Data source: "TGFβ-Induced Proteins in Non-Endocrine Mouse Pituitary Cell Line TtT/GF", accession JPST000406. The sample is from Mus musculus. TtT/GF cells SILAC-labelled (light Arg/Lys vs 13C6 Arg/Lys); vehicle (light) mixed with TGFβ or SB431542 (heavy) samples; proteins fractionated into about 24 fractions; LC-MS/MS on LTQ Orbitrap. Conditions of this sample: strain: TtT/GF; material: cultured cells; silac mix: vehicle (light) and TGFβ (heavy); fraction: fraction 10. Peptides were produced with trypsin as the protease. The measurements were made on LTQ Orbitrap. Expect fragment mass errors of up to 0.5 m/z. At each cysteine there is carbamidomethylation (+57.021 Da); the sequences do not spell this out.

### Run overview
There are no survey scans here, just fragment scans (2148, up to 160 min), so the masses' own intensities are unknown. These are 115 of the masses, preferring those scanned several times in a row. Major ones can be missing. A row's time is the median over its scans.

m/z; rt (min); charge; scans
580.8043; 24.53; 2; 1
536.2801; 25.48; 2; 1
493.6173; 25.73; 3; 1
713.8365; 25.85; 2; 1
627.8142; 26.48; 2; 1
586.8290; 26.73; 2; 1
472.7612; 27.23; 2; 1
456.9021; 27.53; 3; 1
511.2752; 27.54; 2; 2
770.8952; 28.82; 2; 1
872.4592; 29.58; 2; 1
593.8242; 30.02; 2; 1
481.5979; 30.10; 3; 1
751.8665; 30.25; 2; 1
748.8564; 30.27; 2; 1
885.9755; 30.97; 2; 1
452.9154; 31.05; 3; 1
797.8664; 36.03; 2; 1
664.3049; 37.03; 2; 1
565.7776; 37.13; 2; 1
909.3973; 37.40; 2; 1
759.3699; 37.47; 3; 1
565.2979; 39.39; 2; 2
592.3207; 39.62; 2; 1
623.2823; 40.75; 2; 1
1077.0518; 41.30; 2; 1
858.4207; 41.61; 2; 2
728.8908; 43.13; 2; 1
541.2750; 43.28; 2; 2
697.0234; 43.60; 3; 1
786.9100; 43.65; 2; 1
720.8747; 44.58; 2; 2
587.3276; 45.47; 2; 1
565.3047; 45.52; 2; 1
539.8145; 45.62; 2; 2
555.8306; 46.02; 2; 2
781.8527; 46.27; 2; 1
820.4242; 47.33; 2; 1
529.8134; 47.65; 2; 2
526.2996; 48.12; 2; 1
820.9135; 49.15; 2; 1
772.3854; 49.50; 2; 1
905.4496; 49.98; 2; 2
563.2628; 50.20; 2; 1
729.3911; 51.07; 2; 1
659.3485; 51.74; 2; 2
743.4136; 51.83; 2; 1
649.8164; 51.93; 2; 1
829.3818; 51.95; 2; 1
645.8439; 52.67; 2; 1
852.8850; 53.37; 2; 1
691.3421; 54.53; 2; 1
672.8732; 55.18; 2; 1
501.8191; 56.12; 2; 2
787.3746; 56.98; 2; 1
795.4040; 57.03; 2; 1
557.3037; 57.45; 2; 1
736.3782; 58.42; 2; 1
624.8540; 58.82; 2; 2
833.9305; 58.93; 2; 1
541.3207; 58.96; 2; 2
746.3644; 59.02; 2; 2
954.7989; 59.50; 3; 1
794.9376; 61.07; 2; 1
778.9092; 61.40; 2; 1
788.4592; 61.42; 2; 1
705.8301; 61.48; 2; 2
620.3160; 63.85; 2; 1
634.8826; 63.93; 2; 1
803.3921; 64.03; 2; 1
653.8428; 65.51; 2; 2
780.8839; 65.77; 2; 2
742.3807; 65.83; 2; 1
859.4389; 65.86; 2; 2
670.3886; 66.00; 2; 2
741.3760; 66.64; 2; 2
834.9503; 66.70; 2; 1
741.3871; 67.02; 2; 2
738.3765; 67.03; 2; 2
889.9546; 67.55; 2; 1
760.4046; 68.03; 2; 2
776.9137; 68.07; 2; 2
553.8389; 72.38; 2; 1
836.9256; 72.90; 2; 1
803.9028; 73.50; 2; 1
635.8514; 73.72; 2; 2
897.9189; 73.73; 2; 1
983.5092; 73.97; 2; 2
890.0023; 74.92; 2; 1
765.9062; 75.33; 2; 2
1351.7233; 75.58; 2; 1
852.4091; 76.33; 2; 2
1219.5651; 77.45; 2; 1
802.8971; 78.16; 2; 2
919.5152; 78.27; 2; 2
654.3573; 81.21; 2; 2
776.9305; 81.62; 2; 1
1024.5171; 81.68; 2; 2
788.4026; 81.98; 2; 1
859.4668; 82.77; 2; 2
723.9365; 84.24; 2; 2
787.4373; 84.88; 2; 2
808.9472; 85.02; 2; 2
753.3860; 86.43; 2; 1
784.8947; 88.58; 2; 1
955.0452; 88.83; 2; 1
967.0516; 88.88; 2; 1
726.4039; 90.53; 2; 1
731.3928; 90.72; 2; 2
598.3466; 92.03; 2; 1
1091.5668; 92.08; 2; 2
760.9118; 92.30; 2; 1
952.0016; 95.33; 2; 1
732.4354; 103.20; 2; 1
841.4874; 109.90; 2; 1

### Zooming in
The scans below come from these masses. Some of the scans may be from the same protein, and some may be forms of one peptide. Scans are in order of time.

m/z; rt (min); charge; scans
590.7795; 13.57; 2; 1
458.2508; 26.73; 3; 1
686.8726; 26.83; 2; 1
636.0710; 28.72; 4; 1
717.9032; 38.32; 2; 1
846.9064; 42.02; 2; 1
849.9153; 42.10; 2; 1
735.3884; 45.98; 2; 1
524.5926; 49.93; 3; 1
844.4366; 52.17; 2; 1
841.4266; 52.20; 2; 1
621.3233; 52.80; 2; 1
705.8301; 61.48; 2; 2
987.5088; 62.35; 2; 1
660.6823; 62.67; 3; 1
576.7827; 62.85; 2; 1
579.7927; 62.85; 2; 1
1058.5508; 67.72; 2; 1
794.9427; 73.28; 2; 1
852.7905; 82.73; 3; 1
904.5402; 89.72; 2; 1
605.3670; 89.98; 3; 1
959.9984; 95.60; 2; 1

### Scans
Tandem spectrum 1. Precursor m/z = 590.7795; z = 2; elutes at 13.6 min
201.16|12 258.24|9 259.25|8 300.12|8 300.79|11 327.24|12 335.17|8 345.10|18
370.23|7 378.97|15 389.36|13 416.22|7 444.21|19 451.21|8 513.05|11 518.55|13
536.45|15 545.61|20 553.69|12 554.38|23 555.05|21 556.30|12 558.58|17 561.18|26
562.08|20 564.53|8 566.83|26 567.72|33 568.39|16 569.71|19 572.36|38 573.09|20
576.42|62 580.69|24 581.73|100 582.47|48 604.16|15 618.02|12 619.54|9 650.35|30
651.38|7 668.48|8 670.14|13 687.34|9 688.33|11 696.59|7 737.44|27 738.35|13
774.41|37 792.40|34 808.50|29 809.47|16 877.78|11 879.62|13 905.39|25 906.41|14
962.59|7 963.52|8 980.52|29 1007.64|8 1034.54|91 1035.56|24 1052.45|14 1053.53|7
Peptide candidates: {"ELSNCTSLEK": 0.95}
Protein: Leucine-rich repeat-containing protein 39 (Lrrc39, Q8BGI7)
Fragment ions: 258.24 = y2-H2O+, 389.36 = y3+, 416.22 = a4+, 444.21 = b4+, 581.73 = p-H2O++, 604.16 = b5+, 687.34 = b6-H2O+, 688.33 = b6-NH3+, 737.44 = y6+, 738.35 = y6+ M+1, 774.41 = b7-H2O+, 792.40 = b7+, 905.39 = b8+, 906.41 = b8+ M+1, 1034.54 = b9+, 1035.56 = b9+ M+1

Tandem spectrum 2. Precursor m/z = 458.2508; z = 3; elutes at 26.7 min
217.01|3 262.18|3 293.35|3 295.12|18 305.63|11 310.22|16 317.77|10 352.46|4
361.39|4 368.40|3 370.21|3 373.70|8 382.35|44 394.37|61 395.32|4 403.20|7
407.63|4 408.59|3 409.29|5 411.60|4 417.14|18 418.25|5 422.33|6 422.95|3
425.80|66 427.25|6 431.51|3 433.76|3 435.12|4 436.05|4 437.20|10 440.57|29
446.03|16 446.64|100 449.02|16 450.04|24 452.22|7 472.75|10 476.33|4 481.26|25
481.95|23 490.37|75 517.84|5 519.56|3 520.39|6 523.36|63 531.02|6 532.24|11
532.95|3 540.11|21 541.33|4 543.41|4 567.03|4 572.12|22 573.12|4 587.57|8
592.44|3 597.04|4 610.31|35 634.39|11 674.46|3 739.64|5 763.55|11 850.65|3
Peptide candidates: {"FR(+6.02)PLNESEVNR(+6.02)": 0.99}
Protein: Kinesin-1 heavy chain (Kif5b, Q61768)
Fragment ions: 295.12 = y2+, 305.63 = y5++, 310.22 = b2+, 317.77 = b5++, 370.21 = y6++, 382.35 = b6++, 394.37 = y3+, 395.32 = y3+ M+1, 425.80 = b7++, 427.25 = y7++, 481.26 = b8-H2O++, 490.37 = b8++, 520.39 = b4+, 523.36 = y4+, 532.24 = y9++, 540.11 = b9++, 610.31 = y5+, 634.39 = b5+, 763.55 = b6+

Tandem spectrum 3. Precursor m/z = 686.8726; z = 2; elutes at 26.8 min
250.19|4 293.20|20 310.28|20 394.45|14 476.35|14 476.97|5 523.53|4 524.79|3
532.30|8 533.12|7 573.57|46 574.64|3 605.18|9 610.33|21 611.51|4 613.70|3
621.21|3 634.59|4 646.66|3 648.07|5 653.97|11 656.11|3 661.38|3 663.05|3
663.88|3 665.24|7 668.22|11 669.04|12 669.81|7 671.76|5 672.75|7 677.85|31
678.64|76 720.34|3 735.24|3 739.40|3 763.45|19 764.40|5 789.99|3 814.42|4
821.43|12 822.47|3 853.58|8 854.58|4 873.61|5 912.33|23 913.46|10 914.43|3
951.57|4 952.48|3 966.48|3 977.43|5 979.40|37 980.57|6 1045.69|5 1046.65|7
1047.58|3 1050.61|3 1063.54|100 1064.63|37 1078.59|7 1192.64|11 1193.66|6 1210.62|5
The same neutral mass as scan 2, at another charge and at about the same time. Recurring here: that scan's b2+, b6+, y3+, y5+ and y9++.
Peptide candidates: {"FR(+6.02)PLNESEVNR(+6.02)": 0.99}
Protein: Kinesin-1 heavy chain (Kif5b, Q61768)
Fragment ions: 293.20 = b2-NH3+, 310.28 = b2+, 394.45 = y3+, 532.30 = y9++, 610.33 = y5+, 611.51 = y5+ M+1, 677.85 = p-H2O++, 739.40 = y6+, 763.45 = b6+, 764.40 = b6+ M+1, 853.58 = y7+, 854.58 = y7+ M+1, 951.57 = a8+, 966.48 = y8+, 979.40 = b8+, 980.57 = b8+ M+1, 1050.61 = a9+, 1063.54 = y9+, 1064.63 = y9+ M+1, 1078.59 = b9+, 1192.64 = b10+, 1193.66 = b10+ M+1

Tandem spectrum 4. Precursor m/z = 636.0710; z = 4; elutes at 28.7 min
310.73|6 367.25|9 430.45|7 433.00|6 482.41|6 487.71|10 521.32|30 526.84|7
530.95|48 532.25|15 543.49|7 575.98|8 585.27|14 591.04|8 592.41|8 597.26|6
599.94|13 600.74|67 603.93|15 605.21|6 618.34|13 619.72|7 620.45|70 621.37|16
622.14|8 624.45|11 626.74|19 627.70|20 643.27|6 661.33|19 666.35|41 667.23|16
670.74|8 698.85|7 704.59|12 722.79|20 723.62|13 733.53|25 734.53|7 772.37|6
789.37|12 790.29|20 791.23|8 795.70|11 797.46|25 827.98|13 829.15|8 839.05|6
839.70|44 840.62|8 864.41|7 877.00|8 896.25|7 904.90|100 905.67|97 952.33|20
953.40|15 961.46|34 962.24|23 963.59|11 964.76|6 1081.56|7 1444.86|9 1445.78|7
Peptide candidates: {"R(+6.02)PTCVIMVK(+6.02)PHEEYQETYDK(+6.02)": 0.99}
Protein: H/ACA ribonucleoprotein complex subunit 2 (Nhp2, Q9CRB2)
Fragment ions: 310.73 = b5++, 367.25 = b6++, 433.00 = b7++, 487.71 = b12+++, 521.32 = b4+, 530.95 = b13+++, 532.25 = y4+, 585.27 = b14+++, 592.41 = a5+, 603.93 = y14+++, 620.45 = b5+, 621.37 = b5+ M+1, 627.70 = b15+++, 643.27 = y5-H2O+, 661.33 = y5+, 666.35 = b11++, 704.59 = b17+++, 722.79 = y11++, 733.53 = b6+, 734.53 = b6+ M+1, 772.37 = y6-NH3+, 789.37 = y6+, 790.29 = y12++, 795.70 = b13++, 797.46 = b19+++, 839.70 = y13++, 864.41 = b7+, 877.00 = b14++, 904.90 = y14++, 952.33 = y7+, 953.40 = y7+ M+1, 961.46 = y15++, 963.59 = b8+, 964.76 = b8+ M+1, 1081.56 = y8+, 1444.86 = y11+, 1445.78 = y11+ M+1

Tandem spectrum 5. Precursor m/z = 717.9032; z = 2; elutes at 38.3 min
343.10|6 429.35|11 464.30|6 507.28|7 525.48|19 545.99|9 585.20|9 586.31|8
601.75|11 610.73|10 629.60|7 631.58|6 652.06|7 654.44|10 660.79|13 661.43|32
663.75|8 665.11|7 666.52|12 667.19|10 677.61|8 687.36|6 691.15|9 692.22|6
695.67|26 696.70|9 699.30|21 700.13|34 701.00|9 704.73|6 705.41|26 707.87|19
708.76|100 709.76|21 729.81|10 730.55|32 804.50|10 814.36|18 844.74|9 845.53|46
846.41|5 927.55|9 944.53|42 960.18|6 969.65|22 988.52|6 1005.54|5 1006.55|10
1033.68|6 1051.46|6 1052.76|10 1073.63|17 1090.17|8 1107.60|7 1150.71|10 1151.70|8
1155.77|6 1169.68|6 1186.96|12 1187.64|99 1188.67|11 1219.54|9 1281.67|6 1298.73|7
Peptide candidates: {"IK(+6.02)NEVDSTLTFR(+6.02)": 0.99}
Protein: Succinate dehydrogenase [ubiquinone] iron-sulfur subunit, mitochondrial (Sdhb, Q9CQA3)
Fragment ions: 429.35 = y3+, 661.43 = y11++, 687.36 = b6-H2O+, 705.41 = b6+, 708.76 = p-H2O++, 730.55 = y6+, 845.53 = y7+, 846.41 = y7+ M+1, 927.55 = y8-NH3+, 944.53 = y8+, 988.52 = b9-H2O+, 1006.55 = b9+, 1073.63 = y9+, 1107.60 = b10+, 1169.68 = y10-H2O+, 1187.64 = y10+, 1188.67 = y10+ M+1

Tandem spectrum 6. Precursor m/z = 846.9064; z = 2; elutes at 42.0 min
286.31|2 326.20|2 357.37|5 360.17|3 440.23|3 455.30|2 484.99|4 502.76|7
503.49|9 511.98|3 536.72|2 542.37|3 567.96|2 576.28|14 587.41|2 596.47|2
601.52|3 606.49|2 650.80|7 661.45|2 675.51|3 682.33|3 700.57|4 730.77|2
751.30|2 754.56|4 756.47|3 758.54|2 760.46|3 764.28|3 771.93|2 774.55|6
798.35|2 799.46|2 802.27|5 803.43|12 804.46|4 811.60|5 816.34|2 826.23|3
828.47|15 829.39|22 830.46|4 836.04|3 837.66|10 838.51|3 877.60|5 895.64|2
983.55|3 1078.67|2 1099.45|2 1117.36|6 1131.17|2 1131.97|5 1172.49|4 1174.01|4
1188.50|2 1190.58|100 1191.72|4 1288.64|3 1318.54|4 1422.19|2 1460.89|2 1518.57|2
Peptide candidates: {"MTAAQPSETTVGNMVR": 0.99}
Protein: Translation initiation factor eIF2B subunit beta (Eif2b2, Q99LD9)
Fragment ions: 503.49 = b5+ or y9++, 576.28 = y5+, 675.51 = y6+, 798.35 = b8-H2O+, 799.46 = b8-NH3+, 816.34 = b8+, 837.66 = p-H2O++, 1099.45 = b11-H2O+, 1117.36 = b11+, 1172.49 = y11-H2O+, 1190.58 = y11+, 1191.72 = y11+ M+1, 1288.64 = b13+, 1318.54 = y12+, 1518.57 = b15+

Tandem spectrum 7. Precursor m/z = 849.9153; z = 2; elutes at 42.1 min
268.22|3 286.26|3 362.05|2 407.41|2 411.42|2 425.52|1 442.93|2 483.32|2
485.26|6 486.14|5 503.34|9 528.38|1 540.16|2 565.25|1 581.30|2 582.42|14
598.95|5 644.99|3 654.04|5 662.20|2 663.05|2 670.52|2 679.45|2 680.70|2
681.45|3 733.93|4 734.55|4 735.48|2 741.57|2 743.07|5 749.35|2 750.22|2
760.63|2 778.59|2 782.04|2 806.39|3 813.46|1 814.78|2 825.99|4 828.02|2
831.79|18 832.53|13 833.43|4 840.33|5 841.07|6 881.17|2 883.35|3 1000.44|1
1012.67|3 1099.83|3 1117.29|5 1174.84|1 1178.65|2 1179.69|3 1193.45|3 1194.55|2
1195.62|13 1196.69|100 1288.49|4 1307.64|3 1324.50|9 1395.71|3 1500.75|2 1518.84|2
Compared with scan 6, the neutral mass is about 6.02 Da heavier. The peaks in common include scan 6's b13+ and b15+. Moved by the same mass: that scan's y5+ to 582.42, y6+ to 681.45, y11+ to 1196.69, y12+ to 1324.50.
Peptide candidates: {"MTAAQPSETTVGNMVR(+6.02)": 0.99}
Protein: Translation initiation factor eIF2B subunit beta (Eif2b2, Q99LD9)
Fragment ions: 286.26 = b3-H2O+, 485.26 = b5-H2O+, 503.34 = b5+, 582.42 = y5+, 598.95 = y11++, 681.45 = y6+, 733.93 = y14++, 841.07 = p-H2O++, 883.35 = y8+, 1012.67 = y9+, 1179.69 = y11-NH3+, 1196.69 = y11+, 1288.49 = b13+, 1307.64 = y12-NH3+, 1324.50 = y12+, 1395.71 = y13+, 1500.75 = b15-H2O+, 1518.84 = b15+

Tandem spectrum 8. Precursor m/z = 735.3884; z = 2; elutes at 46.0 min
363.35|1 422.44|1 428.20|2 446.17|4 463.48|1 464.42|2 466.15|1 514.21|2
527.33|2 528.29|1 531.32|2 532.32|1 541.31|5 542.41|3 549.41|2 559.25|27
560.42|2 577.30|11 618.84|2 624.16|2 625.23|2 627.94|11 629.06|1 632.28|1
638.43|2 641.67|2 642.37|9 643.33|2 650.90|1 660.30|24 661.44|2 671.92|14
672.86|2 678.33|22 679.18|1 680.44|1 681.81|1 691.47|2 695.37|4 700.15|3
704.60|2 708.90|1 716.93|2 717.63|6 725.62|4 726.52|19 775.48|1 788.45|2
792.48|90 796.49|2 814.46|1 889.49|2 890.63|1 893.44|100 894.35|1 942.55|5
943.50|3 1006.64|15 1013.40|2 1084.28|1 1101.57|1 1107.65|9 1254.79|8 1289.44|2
Peptide candidates: {"SQFTITPGSEQIR(+6.02)": 0.99}
Protein: Aconitate hydratase, mitochondrial (Aco2, Q99KI0)
Fragment ions: 446.17 = b4-H2O+, 549.41 = a5+, 559.25 = b5-H2O+, 560.42 = b5-H2O+ M+1, 577.30 = b5+, 627.94 = y11++, 660.30 = b6-H2O+, 661.44 = b6-H2O+ M+1, 678.33 = b6+, 679.18 = b6+ M+1, 695.37 = y6+, 726.52 = p-H2O++, 792.48 = y7+, 893.44 = y8+, 894.35 = y8+ M+1, 1006.64 = y9+, 1107.65 = y10+, 1254.79 = y11+

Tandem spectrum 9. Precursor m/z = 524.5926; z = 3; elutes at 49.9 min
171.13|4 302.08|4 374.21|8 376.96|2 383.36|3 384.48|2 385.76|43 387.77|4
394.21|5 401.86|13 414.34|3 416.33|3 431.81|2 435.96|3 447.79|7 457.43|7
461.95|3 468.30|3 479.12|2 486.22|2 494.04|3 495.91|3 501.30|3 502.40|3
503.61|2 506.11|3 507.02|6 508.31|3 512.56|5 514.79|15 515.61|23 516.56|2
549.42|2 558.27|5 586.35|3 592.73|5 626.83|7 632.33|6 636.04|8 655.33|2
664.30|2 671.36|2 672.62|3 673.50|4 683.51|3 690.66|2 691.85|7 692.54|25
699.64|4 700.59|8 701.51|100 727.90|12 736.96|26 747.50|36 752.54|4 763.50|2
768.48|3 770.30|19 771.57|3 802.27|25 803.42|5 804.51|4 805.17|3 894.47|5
Peptide candidates: {"VAMSHFEPSEYIR(+6.02)": 0.99}
Protein: Aconitate hydratase, mitochondrial (Aco2, Q99KI0)
Fragment ions: 171.13 = b2+, 302.08 = b3+, 385.76 = y6++, 401.86 = b7++, 514.79 = y8-H2O++, 586.35 = y4+, 636.04 = y10++, 692.54 = y11-H2O++, 701.51 = y11++, 727.90 = y12-H2O++, 736.96 = y12++, 770.30 = y6+, 802.27 = b7+, 803.42 = b7+ M+1

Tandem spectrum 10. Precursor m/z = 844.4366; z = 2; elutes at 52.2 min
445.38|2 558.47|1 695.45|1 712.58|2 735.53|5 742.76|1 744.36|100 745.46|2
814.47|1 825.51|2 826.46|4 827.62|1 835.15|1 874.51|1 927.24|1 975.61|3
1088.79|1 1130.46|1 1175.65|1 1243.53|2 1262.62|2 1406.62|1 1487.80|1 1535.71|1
Peptide candidates: {"TVPQSSLTMGQLYEK(+6.02)": 0.99}
Protein: Gamma-aminobutyric acid receptor-associated protein-like 2 (Gabarapl2, P60521)
Fragment ions: 735.53 = y13-H2O++, 744.36 = y13++, 814.47 = b8+, 975.61 = y8+, 1243.53 = b12+, 1262.62 = y11+

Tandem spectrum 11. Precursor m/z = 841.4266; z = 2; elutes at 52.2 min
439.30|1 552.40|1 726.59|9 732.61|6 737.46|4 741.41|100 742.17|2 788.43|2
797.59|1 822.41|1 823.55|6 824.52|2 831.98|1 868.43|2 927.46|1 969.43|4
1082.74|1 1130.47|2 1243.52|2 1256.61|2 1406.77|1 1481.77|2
Relative to scan 10, this peptide measures about 6.02 Da lighter. Moved by the same mass, divided by the ion's charge: scan 10's y8+ to 969.43, y11+ to 1256.61, y13++ to 741.41.
Peptide candidates: {"TVPQSSLTMGQLYEK": 0.99}
Protein: Gamma-aminobutyric acid receptor-associated protein-like 2 (Gabarapl2, P60521)
Fragment ions: 439.30 = y3+, 552.40 = y4+, 732.61 = y13-H2O++, 737.46 = y6+, 741.41 = y13++, 927.46 = b9-H2O+, 969.43 = y8+, 1256.61 = y11+, 1406.77 = b13+, 1481.77 = y13+

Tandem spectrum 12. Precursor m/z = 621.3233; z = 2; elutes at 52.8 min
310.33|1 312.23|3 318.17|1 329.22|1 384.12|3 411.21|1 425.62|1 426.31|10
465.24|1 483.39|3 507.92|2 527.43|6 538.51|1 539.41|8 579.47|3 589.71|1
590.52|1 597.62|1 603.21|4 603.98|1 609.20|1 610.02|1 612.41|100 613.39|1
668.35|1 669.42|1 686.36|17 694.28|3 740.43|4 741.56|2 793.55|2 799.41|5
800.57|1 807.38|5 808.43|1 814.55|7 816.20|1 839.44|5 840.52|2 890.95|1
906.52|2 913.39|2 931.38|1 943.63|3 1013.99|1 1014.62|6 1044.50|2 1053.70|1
Peptide candidates: {"QVAEQFLNMR(+6.02)": 0.99}
Protein: Cytochrome b-c1 complex subunit 2, mitochondrial (Uqcrc2, Q9DB77)
Fragment ions: 312.23 = y2+, 426.31 = y3+, 507.92 = y8++, 539.41 = y4+, 612.41 = p-H2O++, 686.36 = b6-NH3+ or y5+, 799.41 = b7-NH3+, 800.57 = b7-NH3+ M+1, 814.55 = y6+, 943.63 = y7+, 1014.62 = y8+

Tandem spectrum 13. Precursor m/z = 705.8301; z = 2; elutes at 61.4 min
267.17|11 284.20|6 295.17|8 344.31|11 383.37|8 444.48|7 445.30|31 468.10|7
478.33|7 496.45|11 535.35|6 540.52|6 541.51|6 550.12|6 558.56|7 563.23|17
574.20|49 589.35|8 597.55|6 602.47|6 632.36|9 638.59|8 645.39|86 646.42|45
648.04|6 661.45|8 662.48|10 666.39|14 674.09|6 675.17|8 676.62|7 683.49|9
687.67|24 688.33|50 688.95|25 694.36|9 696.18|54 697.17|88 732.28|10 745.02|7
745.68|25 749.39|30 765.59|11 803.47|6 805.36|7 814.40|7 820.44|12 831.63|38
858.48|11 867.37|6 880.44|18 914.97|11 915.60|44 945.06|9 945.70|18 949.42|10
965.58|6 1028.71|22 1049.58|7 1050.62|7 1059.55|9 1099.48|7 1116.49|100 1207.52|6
Peptide candidates: {"FFGNNWAETYR(+6.02)": 0.99}
Protein: Aflatoxin B1 aldehyde reductase member 2 (Akr7a2, Q8CG76)
Fragment ions: 267.17 = a2+, 295.17 = b2+, 344.31 = y2+, 445.30 = y3+, 563.23 = b5-NH3+, 574.20 = y4+, 632.36 = y10++, 645.39 = y5+, 646.42 = y5+ M+1, 697.17 = p-H2O++, 749.39 = b6-NH3+, 814.40 = y6-NH3+, 820.44 = b7-NH3+, 831.63 = y6+, 945.70 = y7+, 949.42 = b8-NH3+, 1049.58 = b9-H2O+, 1059.55 = y8+, 1099.48 = y9-NH3+, 1116.49 = y9+

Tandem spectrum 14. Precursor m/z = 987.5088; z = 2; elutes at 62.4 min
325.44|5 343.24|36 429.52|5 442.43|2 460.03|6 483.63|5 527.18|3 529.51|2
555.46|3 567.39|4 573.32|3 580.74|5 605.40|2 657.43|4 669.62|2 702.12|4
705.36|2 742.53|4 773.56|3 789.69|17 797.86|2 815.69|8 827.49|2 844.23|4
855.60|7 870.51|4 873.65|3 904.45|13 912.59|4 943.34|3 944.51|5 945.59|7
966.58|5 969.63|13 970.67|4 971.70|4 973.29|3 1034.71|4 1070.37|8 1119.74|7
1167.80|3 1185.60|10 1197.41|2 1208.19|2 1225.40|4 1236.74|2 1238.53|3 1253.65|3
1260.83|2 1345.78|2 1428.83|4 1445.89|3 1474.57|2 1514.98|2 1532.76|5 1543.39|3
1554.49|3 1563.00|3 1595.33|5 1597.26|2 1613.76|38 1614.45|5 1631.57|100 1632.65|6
Peptide candidates: {"LVQAAQMLQSDPYSVPAR": 0.99}
Protein: Vinculin (Vcl, Q64727)
Fragment ions: 343.24 = y3+, 442.43 = y4+, 529.51 = y5+, 742.53 = b7+, 789.69 = y7+, 827.49 = a8+, 855.60 = b8+, 904.45 = y8+, 966.58 = b9-NH3+, 1119.74 = y10+, 1185.60 = b11+, 1345.78 = y12-H2O+, 1428.83 = b13-NH3+, 1445.89 = b13+, 1532.76 = b14+, 1613.76 = b15-H2O+, 1631.57 = b15+, 1632.65 = b15+ M+1

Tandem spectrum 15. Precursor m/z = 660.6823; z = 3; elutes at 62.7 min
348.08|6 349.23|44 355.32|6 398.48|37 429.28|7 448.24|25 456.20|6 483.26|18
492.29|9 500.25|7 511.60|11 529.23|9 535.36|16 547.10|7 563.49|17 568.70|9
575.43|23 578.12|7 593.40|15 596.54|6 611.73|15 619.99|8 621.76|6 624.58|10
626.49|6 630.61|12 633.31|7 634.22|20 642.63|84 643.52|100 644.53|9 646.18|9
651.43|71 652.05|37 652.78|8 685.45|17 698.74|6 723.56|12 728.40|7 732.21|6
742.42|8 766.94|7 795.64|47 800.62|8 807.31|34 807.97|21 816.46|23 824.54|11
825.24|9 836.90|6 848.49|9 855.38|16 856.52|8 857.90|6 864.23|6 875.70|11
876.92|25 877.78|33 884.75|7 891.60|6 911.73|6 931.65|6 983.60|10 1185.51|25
Relative to scan 14, this peptide measures about 6.02 Da heavier. Shared peaks include scan 14's b7+, b8+ and b11+. Moved by the same mass: scan 14's y3+ to 349.23, y4+ to 448.24, y5+ to 535.36, y7+ to 795.64.
Peptide candidates: {"LVQAAQMLQSDPYSVPAR(+6.02)": 0.99}
Protein: Vinculin (Vcl, Q64727)
Fragment ions: 349.23 = y3+, 398.48 = y7++, 448.24 = y4+, 483.26 = b5+, 492.29 = b9++, 535.36 = y5+, 563.49 = y10++, 593.40 = b11++ or b6-H2O+, 619.99 = y11++, 685.45 = y12++, 723.56 = b13++, 742.42 = b7+, 766.94 = b14++, 795.64 = y7+, 807.31 = b15-H2O++, 816.46 = b15++, 855.38 = b8+, 856.52 = b8+ M+1, 884.75 = y16++, 891.60 = b17-H2O++, 983.60 = b9+, 1185.51 = b11+

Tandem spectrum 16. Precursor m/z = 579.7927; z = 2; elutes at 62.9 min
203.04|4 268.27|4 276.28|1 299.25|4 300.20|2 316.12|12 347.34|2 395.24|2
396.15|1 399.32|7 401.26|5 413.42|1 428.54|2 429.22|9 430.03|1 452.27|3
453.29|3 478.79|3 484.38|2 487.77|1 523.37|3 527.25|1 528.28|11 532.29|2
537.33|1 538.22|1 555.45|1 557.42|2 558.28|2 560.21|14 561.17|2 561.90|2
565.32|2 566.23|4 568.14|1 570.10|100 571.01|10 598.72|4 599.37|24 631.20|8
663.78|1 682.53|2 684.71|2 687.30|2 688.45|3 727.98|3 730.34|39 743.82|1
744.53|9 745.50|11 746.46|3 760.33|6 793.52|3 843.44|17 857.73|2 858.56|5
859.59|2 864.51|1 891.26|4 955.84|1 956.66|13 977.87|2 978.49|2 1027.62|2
Peptide candidates: {"MALLMAEMSR(+6.02)": 0.99}
Protein: Vinculin (Vcl, Q64727)
Fragment ions: 203.04 = b2+, 268.27 = y2+, 316.12 = b3+, 399.32 = y3+, 401.26 = a4+, 429.22 = b4+, 430.03 = b4+ M+1, 478.79 = y8++, 528.28 = y4+, 560.21 = b5+, 561.17 = b5+ M+1, 599.37 = y5+, 631.20 = b6+, 730.34 = y6+, 760.33 = b7+, 843.44 = y7+, 891.26 = b8+, 956.66 = y8+, 978.49 = b9+

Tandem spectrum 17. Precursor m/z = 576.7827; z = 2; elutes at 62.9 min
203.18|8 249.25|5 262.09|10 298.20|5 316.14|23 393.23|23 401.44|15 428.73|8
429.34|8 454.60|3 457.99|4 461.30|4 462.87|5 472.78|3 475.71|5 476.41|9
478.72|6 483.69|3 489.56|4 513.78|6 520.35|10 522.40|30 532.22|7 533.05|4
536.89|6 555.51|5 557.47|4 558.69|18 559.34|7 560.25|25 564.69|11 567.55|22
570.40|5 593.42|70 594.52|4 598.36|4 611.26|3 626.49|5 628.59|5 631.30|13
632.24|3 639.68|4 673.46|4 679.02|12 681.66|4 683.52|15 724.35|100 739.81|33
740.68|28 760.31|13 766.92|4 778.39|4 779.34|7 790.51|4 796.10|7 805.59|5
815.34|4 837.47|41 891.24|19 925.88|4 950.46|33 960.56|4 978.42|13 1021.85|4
Compared with scan 16, the neutral mass is about 6.02 Da lighter. Shared peaks include that scan's b2+, b3+, b4+, b5+, b6+, b7+, b8+ and b9+. Shifted by that mass: scan 16's y2+ to 262.09, y3+ to 393.23, y4+ to 522.40, y5+ to 593.42, y6+ to 724.35.
Peptide candidates: {"MALLMAEMSR": 0.99}
Protein: Vinculin (Vcl, Q64727)
Fragment ions: 203.18 = b2+, 262.09 = y2+, 298.20 = b3-H2O+, 316.14 = b3+, 393.23 = y3+, 429.34 = b4+, 522.40 = y4+, 560.25 = b5+, 567.55 = p-H2O++, 593.42 = y5+, 594.52 = y5+ M+1, 631.30 = b6+, 632.24 = b6+ M+1, 724.35 = y6+, 760.31 = b7+, 837.47 = y7+, 891.24 = b8+, 950.46 = y8+, 960.56 = b9-H2O+, 978.42 = b9+

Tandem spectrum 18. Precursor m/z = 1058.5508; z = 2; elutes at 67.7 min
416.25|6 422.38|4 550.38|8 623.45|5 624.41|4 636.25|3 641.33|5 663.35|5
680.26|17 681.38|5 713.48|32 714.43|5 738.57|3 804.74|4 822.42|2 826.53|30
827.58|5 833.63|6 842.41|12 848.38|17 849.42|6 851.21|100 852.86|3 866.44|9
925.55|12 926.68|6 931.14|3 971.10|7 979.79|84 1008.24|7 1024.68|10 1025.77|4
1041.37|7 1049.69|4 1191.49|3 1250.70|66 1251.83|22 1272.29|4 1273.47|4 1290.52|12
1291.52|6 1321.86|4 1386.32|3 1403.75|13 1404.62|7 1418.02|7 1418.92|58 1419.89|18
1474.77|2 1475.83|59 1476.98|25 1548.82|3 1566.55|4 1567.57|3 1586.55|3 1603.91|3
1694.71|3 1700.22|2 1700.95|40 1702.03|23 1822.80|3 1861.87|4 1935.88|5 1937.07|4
Peptide candidates: {"TGPCPQGPAPEVVIYQQLR(+6.02)": 0.99}
Protein: Prostaglandin reductase 1 (Ptgr1, Q91YR9)
Fragment ions: 416.25 = b4+, 422.38 = y3+, 550.38 = y4+, 623.45 = b6-H2O+, 641.33 = b6+, 680.26 = b7-H2O+, 713.48 = y5+, 714.43 = y5+ M+1, 738.57 = y13++, 826.53 = y6+, 827.58 = y6+ M+1, 848.38 = b9-H2O+, 851.21 = y15++, 866.44 = b9+, 925.55 = y7+, 926.68 = y7+ M+1, 931.14 = y16++, 979.79 = y17++, 1008.24 = y18++, 1024.68 = y8+, 1025.77 = y8+ M+1, 1049.69 = p-H2O++, 1191.49 = b12+, 1250.70 = y10+, 1251.83 = y10+ M+1, 1290.52 = b13+, 1291.52 = b13+ M+1, 1321.86 = y11+, 1403.75 = b14+, 1404.62 = b14+ M+1, 1418.92 = y12+, 1419.89 = y12+ M+1, 1475.83 = y13+, 1476.98 = y13+ M+1, 1548.82 = b15-H2O+, 1603.91 = y14+, 1694.71 = b16+, 1700.95 = y15+, 1702.03 = y15+ M+1, 1822.80 = b17+, 1935.88 = b18+, 1937.07 = b18+ M+1

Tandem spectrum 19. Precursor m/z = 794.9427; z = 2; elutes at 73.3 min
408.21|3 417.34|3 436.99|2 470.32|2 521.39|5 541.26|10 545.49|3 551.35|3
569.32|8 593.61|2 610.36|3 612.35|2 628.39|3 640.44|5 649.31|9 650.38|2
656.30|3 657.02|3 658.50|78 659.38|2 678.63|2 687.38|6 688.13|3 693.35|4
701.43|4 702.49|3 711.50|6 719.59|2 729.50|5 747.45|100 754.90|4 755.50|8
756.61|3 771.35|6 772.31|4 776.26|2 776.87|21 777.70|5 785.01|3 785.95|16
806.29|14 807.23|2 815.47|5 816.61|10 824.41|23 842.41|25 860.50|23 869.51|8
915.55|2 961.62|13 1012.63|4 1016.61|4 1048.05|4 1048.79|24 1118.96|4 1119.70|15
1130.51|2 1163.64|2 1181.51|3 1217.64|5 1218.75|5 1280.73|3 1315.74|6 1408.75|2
Peptide candidates: {"WSPVASTLPELVQR(+6.02)": 0.99}
Protein: Dynactin subunit 2 (Dctn2, Q99KJ8)
Fragment ions: 408.21 = y3+, 470.32 = b4+, 521.39 = y4+, 541.26 = b5+, 610.36 = b6-H2O+, 628.39 = b6+, 649.31 = y12-H2O++, 650.38 = y5+, 658.50 = y12++, 747.45 = y6+, 785.95 = p-H2O++, 824.41 = b8-H2O+, 842.41 = b8+, 860.50 = y7+, 961.62 = y8+, 1048.79 = y9+, 1119.70 = y10+, 1163.64 = b11-H2O+, 1181.51 = b11+, 1280.73 = b12+, 1315.74 = y12+, 1408.75 = b13+

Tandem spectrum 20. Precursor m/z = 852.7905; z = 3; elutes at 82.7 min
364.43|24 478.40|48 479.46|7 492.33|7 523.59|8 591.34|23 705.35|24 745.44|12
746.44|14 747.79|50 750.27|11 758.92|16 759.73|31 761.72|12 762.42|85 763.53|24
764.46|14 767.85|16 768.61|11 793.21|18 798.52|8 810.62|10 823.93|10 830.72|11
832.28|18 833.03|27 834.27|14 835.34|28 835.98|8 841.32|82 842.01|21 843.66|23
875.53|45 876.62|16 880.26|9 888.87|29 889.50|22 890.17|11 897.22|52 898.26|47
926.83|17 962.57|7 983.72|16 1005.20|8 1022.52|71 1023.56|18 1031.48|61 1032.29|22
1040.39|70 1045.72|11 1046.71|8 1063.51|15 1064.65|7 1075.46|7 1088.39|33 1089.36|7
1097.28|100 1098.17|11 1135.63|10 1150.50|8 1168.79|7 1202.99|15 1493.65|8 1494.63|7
Peptide candidates: {"QK(+6.02)VEGSEPTTPFNLFIGNLNPNK(+6.02)": 0.99}
Protein: Nucleolin (Ncl, P09405)
Fragment ions: 478.40 = y4+, 479.46 = y4+ M+1, 591.34 = y5+, 705.35 = y6+, 745.44 = y7-NH3+, 746.44 = b7-H2O+, 747.79 = y13++, 758.92 = b14-H2O++, 762.42 = y7+, 763.53 = y7+ M+1, 767.85 = b14++, 841.32 = b15++, 875.53 = y8+, 876.62 = y8+ M+1, 897.22 = y16++, 926.83 = b17++, 962.57 = b9+, 983.72 = b18++, 1005.20 = y18++, 1022.52 = y9+, 1023.56 = y9+ M+1, 1040.39 = b19++, 1063.51 = b10+, 1064.65 = b10+ M+1, 1097.28 = b20++, 1135.63 = y10+, 1202.99 = b22++

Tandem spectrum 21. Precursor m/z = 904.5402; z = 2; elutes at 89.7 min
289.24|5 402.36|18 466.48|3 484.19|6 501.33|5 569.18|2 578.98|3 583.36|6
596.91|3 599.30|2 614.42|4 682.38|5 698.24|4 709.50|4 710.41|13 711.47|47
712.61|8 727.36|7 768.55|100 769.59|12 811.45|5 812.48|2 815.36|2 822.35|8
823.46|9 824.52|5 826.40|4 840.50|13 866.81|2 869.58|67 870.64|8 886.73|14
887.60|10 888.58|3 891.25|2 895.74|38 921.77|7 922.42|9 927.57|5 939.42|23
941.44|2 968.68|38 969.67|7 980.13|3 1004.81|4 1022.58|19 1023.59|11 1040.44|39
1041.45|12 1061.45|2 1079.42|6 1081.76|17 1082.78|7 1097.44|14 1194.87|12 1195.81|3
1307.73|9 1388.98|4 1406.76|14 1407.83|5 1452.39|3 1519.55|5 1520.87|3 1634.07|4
Peptide candidates: {"QLDSGLLLVTGPLVINR": 0.99}
Protein: Large ribosomal subunit protein eL6 (Rpl6, P47911)
Fragment ions: 289.24 = y2+, 402.36 = y3+, 484.19 = b5-NH3+, 709.50 = b7-H2O+, 710.41 = b7-NH3+, 711.47 = y6+, 712.61 = y6+ M+1, 727.36 = b7+, 768.55 = y7+, 769.59 = y7+ M+1, 822.35 = b8-H2O+, 823.46 = b8-NH3+, 824.52 = b8-NH3+ M+1, 840.50 = b8+, 869.58 = y8+, 870.64 = y8+ M+1, 895.74 = p-H2O++, 922.42 = b9-NH3+, 939.42 = b9+, 968.68 = y9+, 969.67 = y9+ M+1, 1022.58 = b10-H2O+, 1040.44 = b10+, 1041.45 = b10+ M+1, 1081.76 = y10+, 1082.78 = y10+ M+1, 1097.44 = b11+, 1194.87 = y11+, 1195.81 = y11+ M+1, 1307.73 = b13+ or y12+, 1388.98 = b14-H2O+, 1406.76 = b14+, 1407.83 = b14+ M+1, 1634.07 = b16+

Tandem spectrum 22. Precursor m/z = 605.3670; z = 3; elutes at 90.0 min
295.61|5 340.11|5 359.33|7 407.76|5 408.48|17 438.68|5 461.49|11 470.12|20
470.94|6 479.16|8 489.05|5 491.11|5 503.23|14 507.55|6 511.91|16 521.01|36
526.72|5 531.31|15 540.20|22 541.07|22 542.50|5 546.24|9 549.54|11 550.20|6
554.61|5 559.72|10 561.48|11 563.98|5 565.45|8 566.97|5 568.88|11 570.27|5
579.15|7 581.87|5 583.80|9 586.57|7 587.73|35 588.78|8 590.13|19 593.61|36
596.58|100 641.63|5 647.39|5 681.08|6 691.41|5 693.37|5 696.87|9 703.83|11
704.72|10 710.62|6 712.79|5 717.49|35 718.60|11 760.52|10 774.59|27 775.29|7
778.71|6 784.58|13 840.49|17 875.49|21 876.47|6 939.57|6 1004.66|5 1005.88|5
Relative to scan 21, this peptide measures about 6.01 Da heavier. The peaks in common include that scan's b8+ and b9+. Shifted by that mass: that scan's y3+ to 408.48, y6+ to 717.49, y7+ to 774.59, y8+ to 875.49.
Peptide candidates: {"QLDSGLLLVTGPLVINR(+6.02)": 0.80}
Protein: Large ribosomal subunit protein eL6 (Rpl6, P47911), if the peptide is right
Fragment ions: 408.48 = y3+, 461.49 = b9-H2O++, 507.55 = y4+, 511.91 = b10-H2O++, 521.01 = b10++, 549.54 = b11++, 703.83 = b14++, 717.49 = y6+, 718.60 = y6+ M+1, 760.52 = b15++, 774.59 = y7+, 840.49 = b8+, 875.49 = y8+, 876.47 = y8+ M+1, 939.57 = b9+

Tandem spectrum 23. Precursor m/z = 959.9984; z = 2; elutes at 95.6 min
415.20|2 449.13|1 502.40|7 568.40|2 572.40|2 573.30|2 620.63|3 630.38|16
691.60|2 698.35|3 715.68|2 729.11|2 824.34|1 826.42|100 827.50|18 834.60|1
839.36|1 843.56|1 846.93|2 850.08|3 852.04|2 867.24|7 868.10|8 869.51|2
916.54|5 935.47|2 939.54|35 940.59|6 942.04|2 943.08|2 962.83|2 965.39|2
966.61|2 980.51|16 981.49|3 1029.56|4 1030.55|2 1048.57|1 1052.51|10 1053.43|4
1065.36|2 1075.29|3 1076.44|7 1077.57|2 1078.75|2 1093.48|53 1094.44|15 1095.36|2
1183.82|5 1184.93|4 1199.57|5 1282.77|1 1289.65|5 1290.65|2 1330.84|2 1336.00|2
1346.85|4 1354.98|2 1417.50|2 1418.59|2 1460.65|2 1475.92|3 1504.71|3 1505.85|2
Peptide candidates: {"LAM(+15.99)QEFMILPVGASSFR(+6.02)": 0.60, "LAMQEFM(+15.99)ILPVGASSFR(+6.02)": 0.40}
Same sequence; the site is what is uncertain.
Protein: Alpha-enolase (Eno1, P17182)
Fragment ions (first sequence): 502.40 = y4+, 573.30 = y5+, 630.38 = y6+, 826.42 = y8+, 827.50 = y8+ M+1, 867.24 = b7+, 868.10 = y15++, 939.54 = y9+, 940.59 = y9+ M+1, 980.51 = b8+, 981.49 = b8+ M+1, 1052.51 = y10+, 1053.43 = y10+ M+1, 1076.44 = b9-NH3+, 1077.57 = b9-NH3+ M+1, 1093.48 = b9+, 1094.44 = b9+ M+1, 1183.82 = y11+, 1184.93 = y11+ M+1, 1289.65 = b11+, 1290.65 = b11+ M+1, 1346.85 = b12+, 1504.71 = b14+, 1505.85 = b14+ M+1

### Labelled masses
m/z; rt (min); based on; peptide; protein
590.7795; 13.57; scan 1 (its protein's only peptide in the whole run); ELSNCTSLEK; Lrrc39 (rests on one peptide)
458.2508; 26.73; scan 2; FR(+6.02)PLNESEVNR(+6.02); Kif5b
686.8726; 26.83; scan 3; FR(+6.02)PLNESEVNR(+6.02); Kif5b
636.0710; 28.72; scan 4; R(+6.02)PTCVIMVK(+6.02)PHEEYQETYDK(+6.02); Nhp2
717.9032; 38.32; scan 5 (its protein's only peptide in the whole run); IK(+6.02)NEVDSTLTFR(+6.02); Sdhb (rests on one peptide)
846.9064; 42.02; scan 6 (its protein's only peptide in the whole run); MTAAQPSETTVGNMVR; Eif2b2 (rests on one peptide)
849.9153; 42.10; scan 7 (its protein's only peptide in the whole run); MTAAQPSETTVGNMVR(+6.02); Eif2b2 (rests on one peptide)
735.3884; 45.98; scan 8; SQFTITPGSEQIR(+6.02); Aco2
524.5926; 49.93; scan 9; VAMSHFEPSEYIR(+6.02); Aco2
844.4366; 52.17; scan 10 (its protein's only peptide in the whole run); TVPQSSLTMGQLYEK(+6.02); Gabarapl2 (rests on one peptide)
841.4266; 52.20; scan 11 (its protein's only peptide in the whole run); TVPQSSLTMGQLYEK; Gabarapl2 (rests on one peptide)
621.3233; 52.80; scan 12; QVAEQFLNMR(+6.02); Uqcrc2
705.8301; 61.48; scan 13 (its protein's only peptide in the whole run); FFGNNWAETYR(+6.02); Akr7a2 (rests on one peptide)
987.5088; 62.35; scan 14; LVQAAQMLQSDPYSVPAR; Vcl
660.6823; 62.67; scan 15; LVQAAQMLQSDPYSVPAR(+6.02); Vcl
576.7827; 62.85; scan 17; MALLMAEMSR; Vcl
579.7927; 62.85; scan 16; MALLMAEMSR(+6.02); Vcl
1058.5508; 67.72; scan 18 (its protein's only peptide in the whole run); TGPCPQGPAPEVVIYQQLR(+6.02); Ptgr1 (rests on one peptide)
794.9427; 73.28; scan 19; WSPVASTLPELVQR(+6.02); Dctn2
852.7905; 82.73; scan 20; QK(+6.02)VEGSEPTTPFNLFIGNLNPNK(+6.02); Ncl
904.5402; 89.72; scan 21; QLDSGLLLVTGPLVINR; Rpl6
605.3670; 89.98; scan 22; QLDSGLLLVTGPLVINR(+6.02) (uncertain); Rpl6, if the peptide is right
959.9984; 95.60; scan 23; LAM(+15.99)QEFMILPVGASSFR(+6.02) (site uncertain); Eno1

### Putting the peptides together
- Scans 8 and 9: 2 peptides of Aconitate hydratase, mitochondrial (Aco2, Q99KI0). These scans cover residues 32-44 and 412-424 of its 780 residues.
- Scans 14, 15, 16 and 17: 2 peptides of Vinculin (Vcl, Q64727). These scans cover residues 88-105 and 926-935 of its 1066 residues.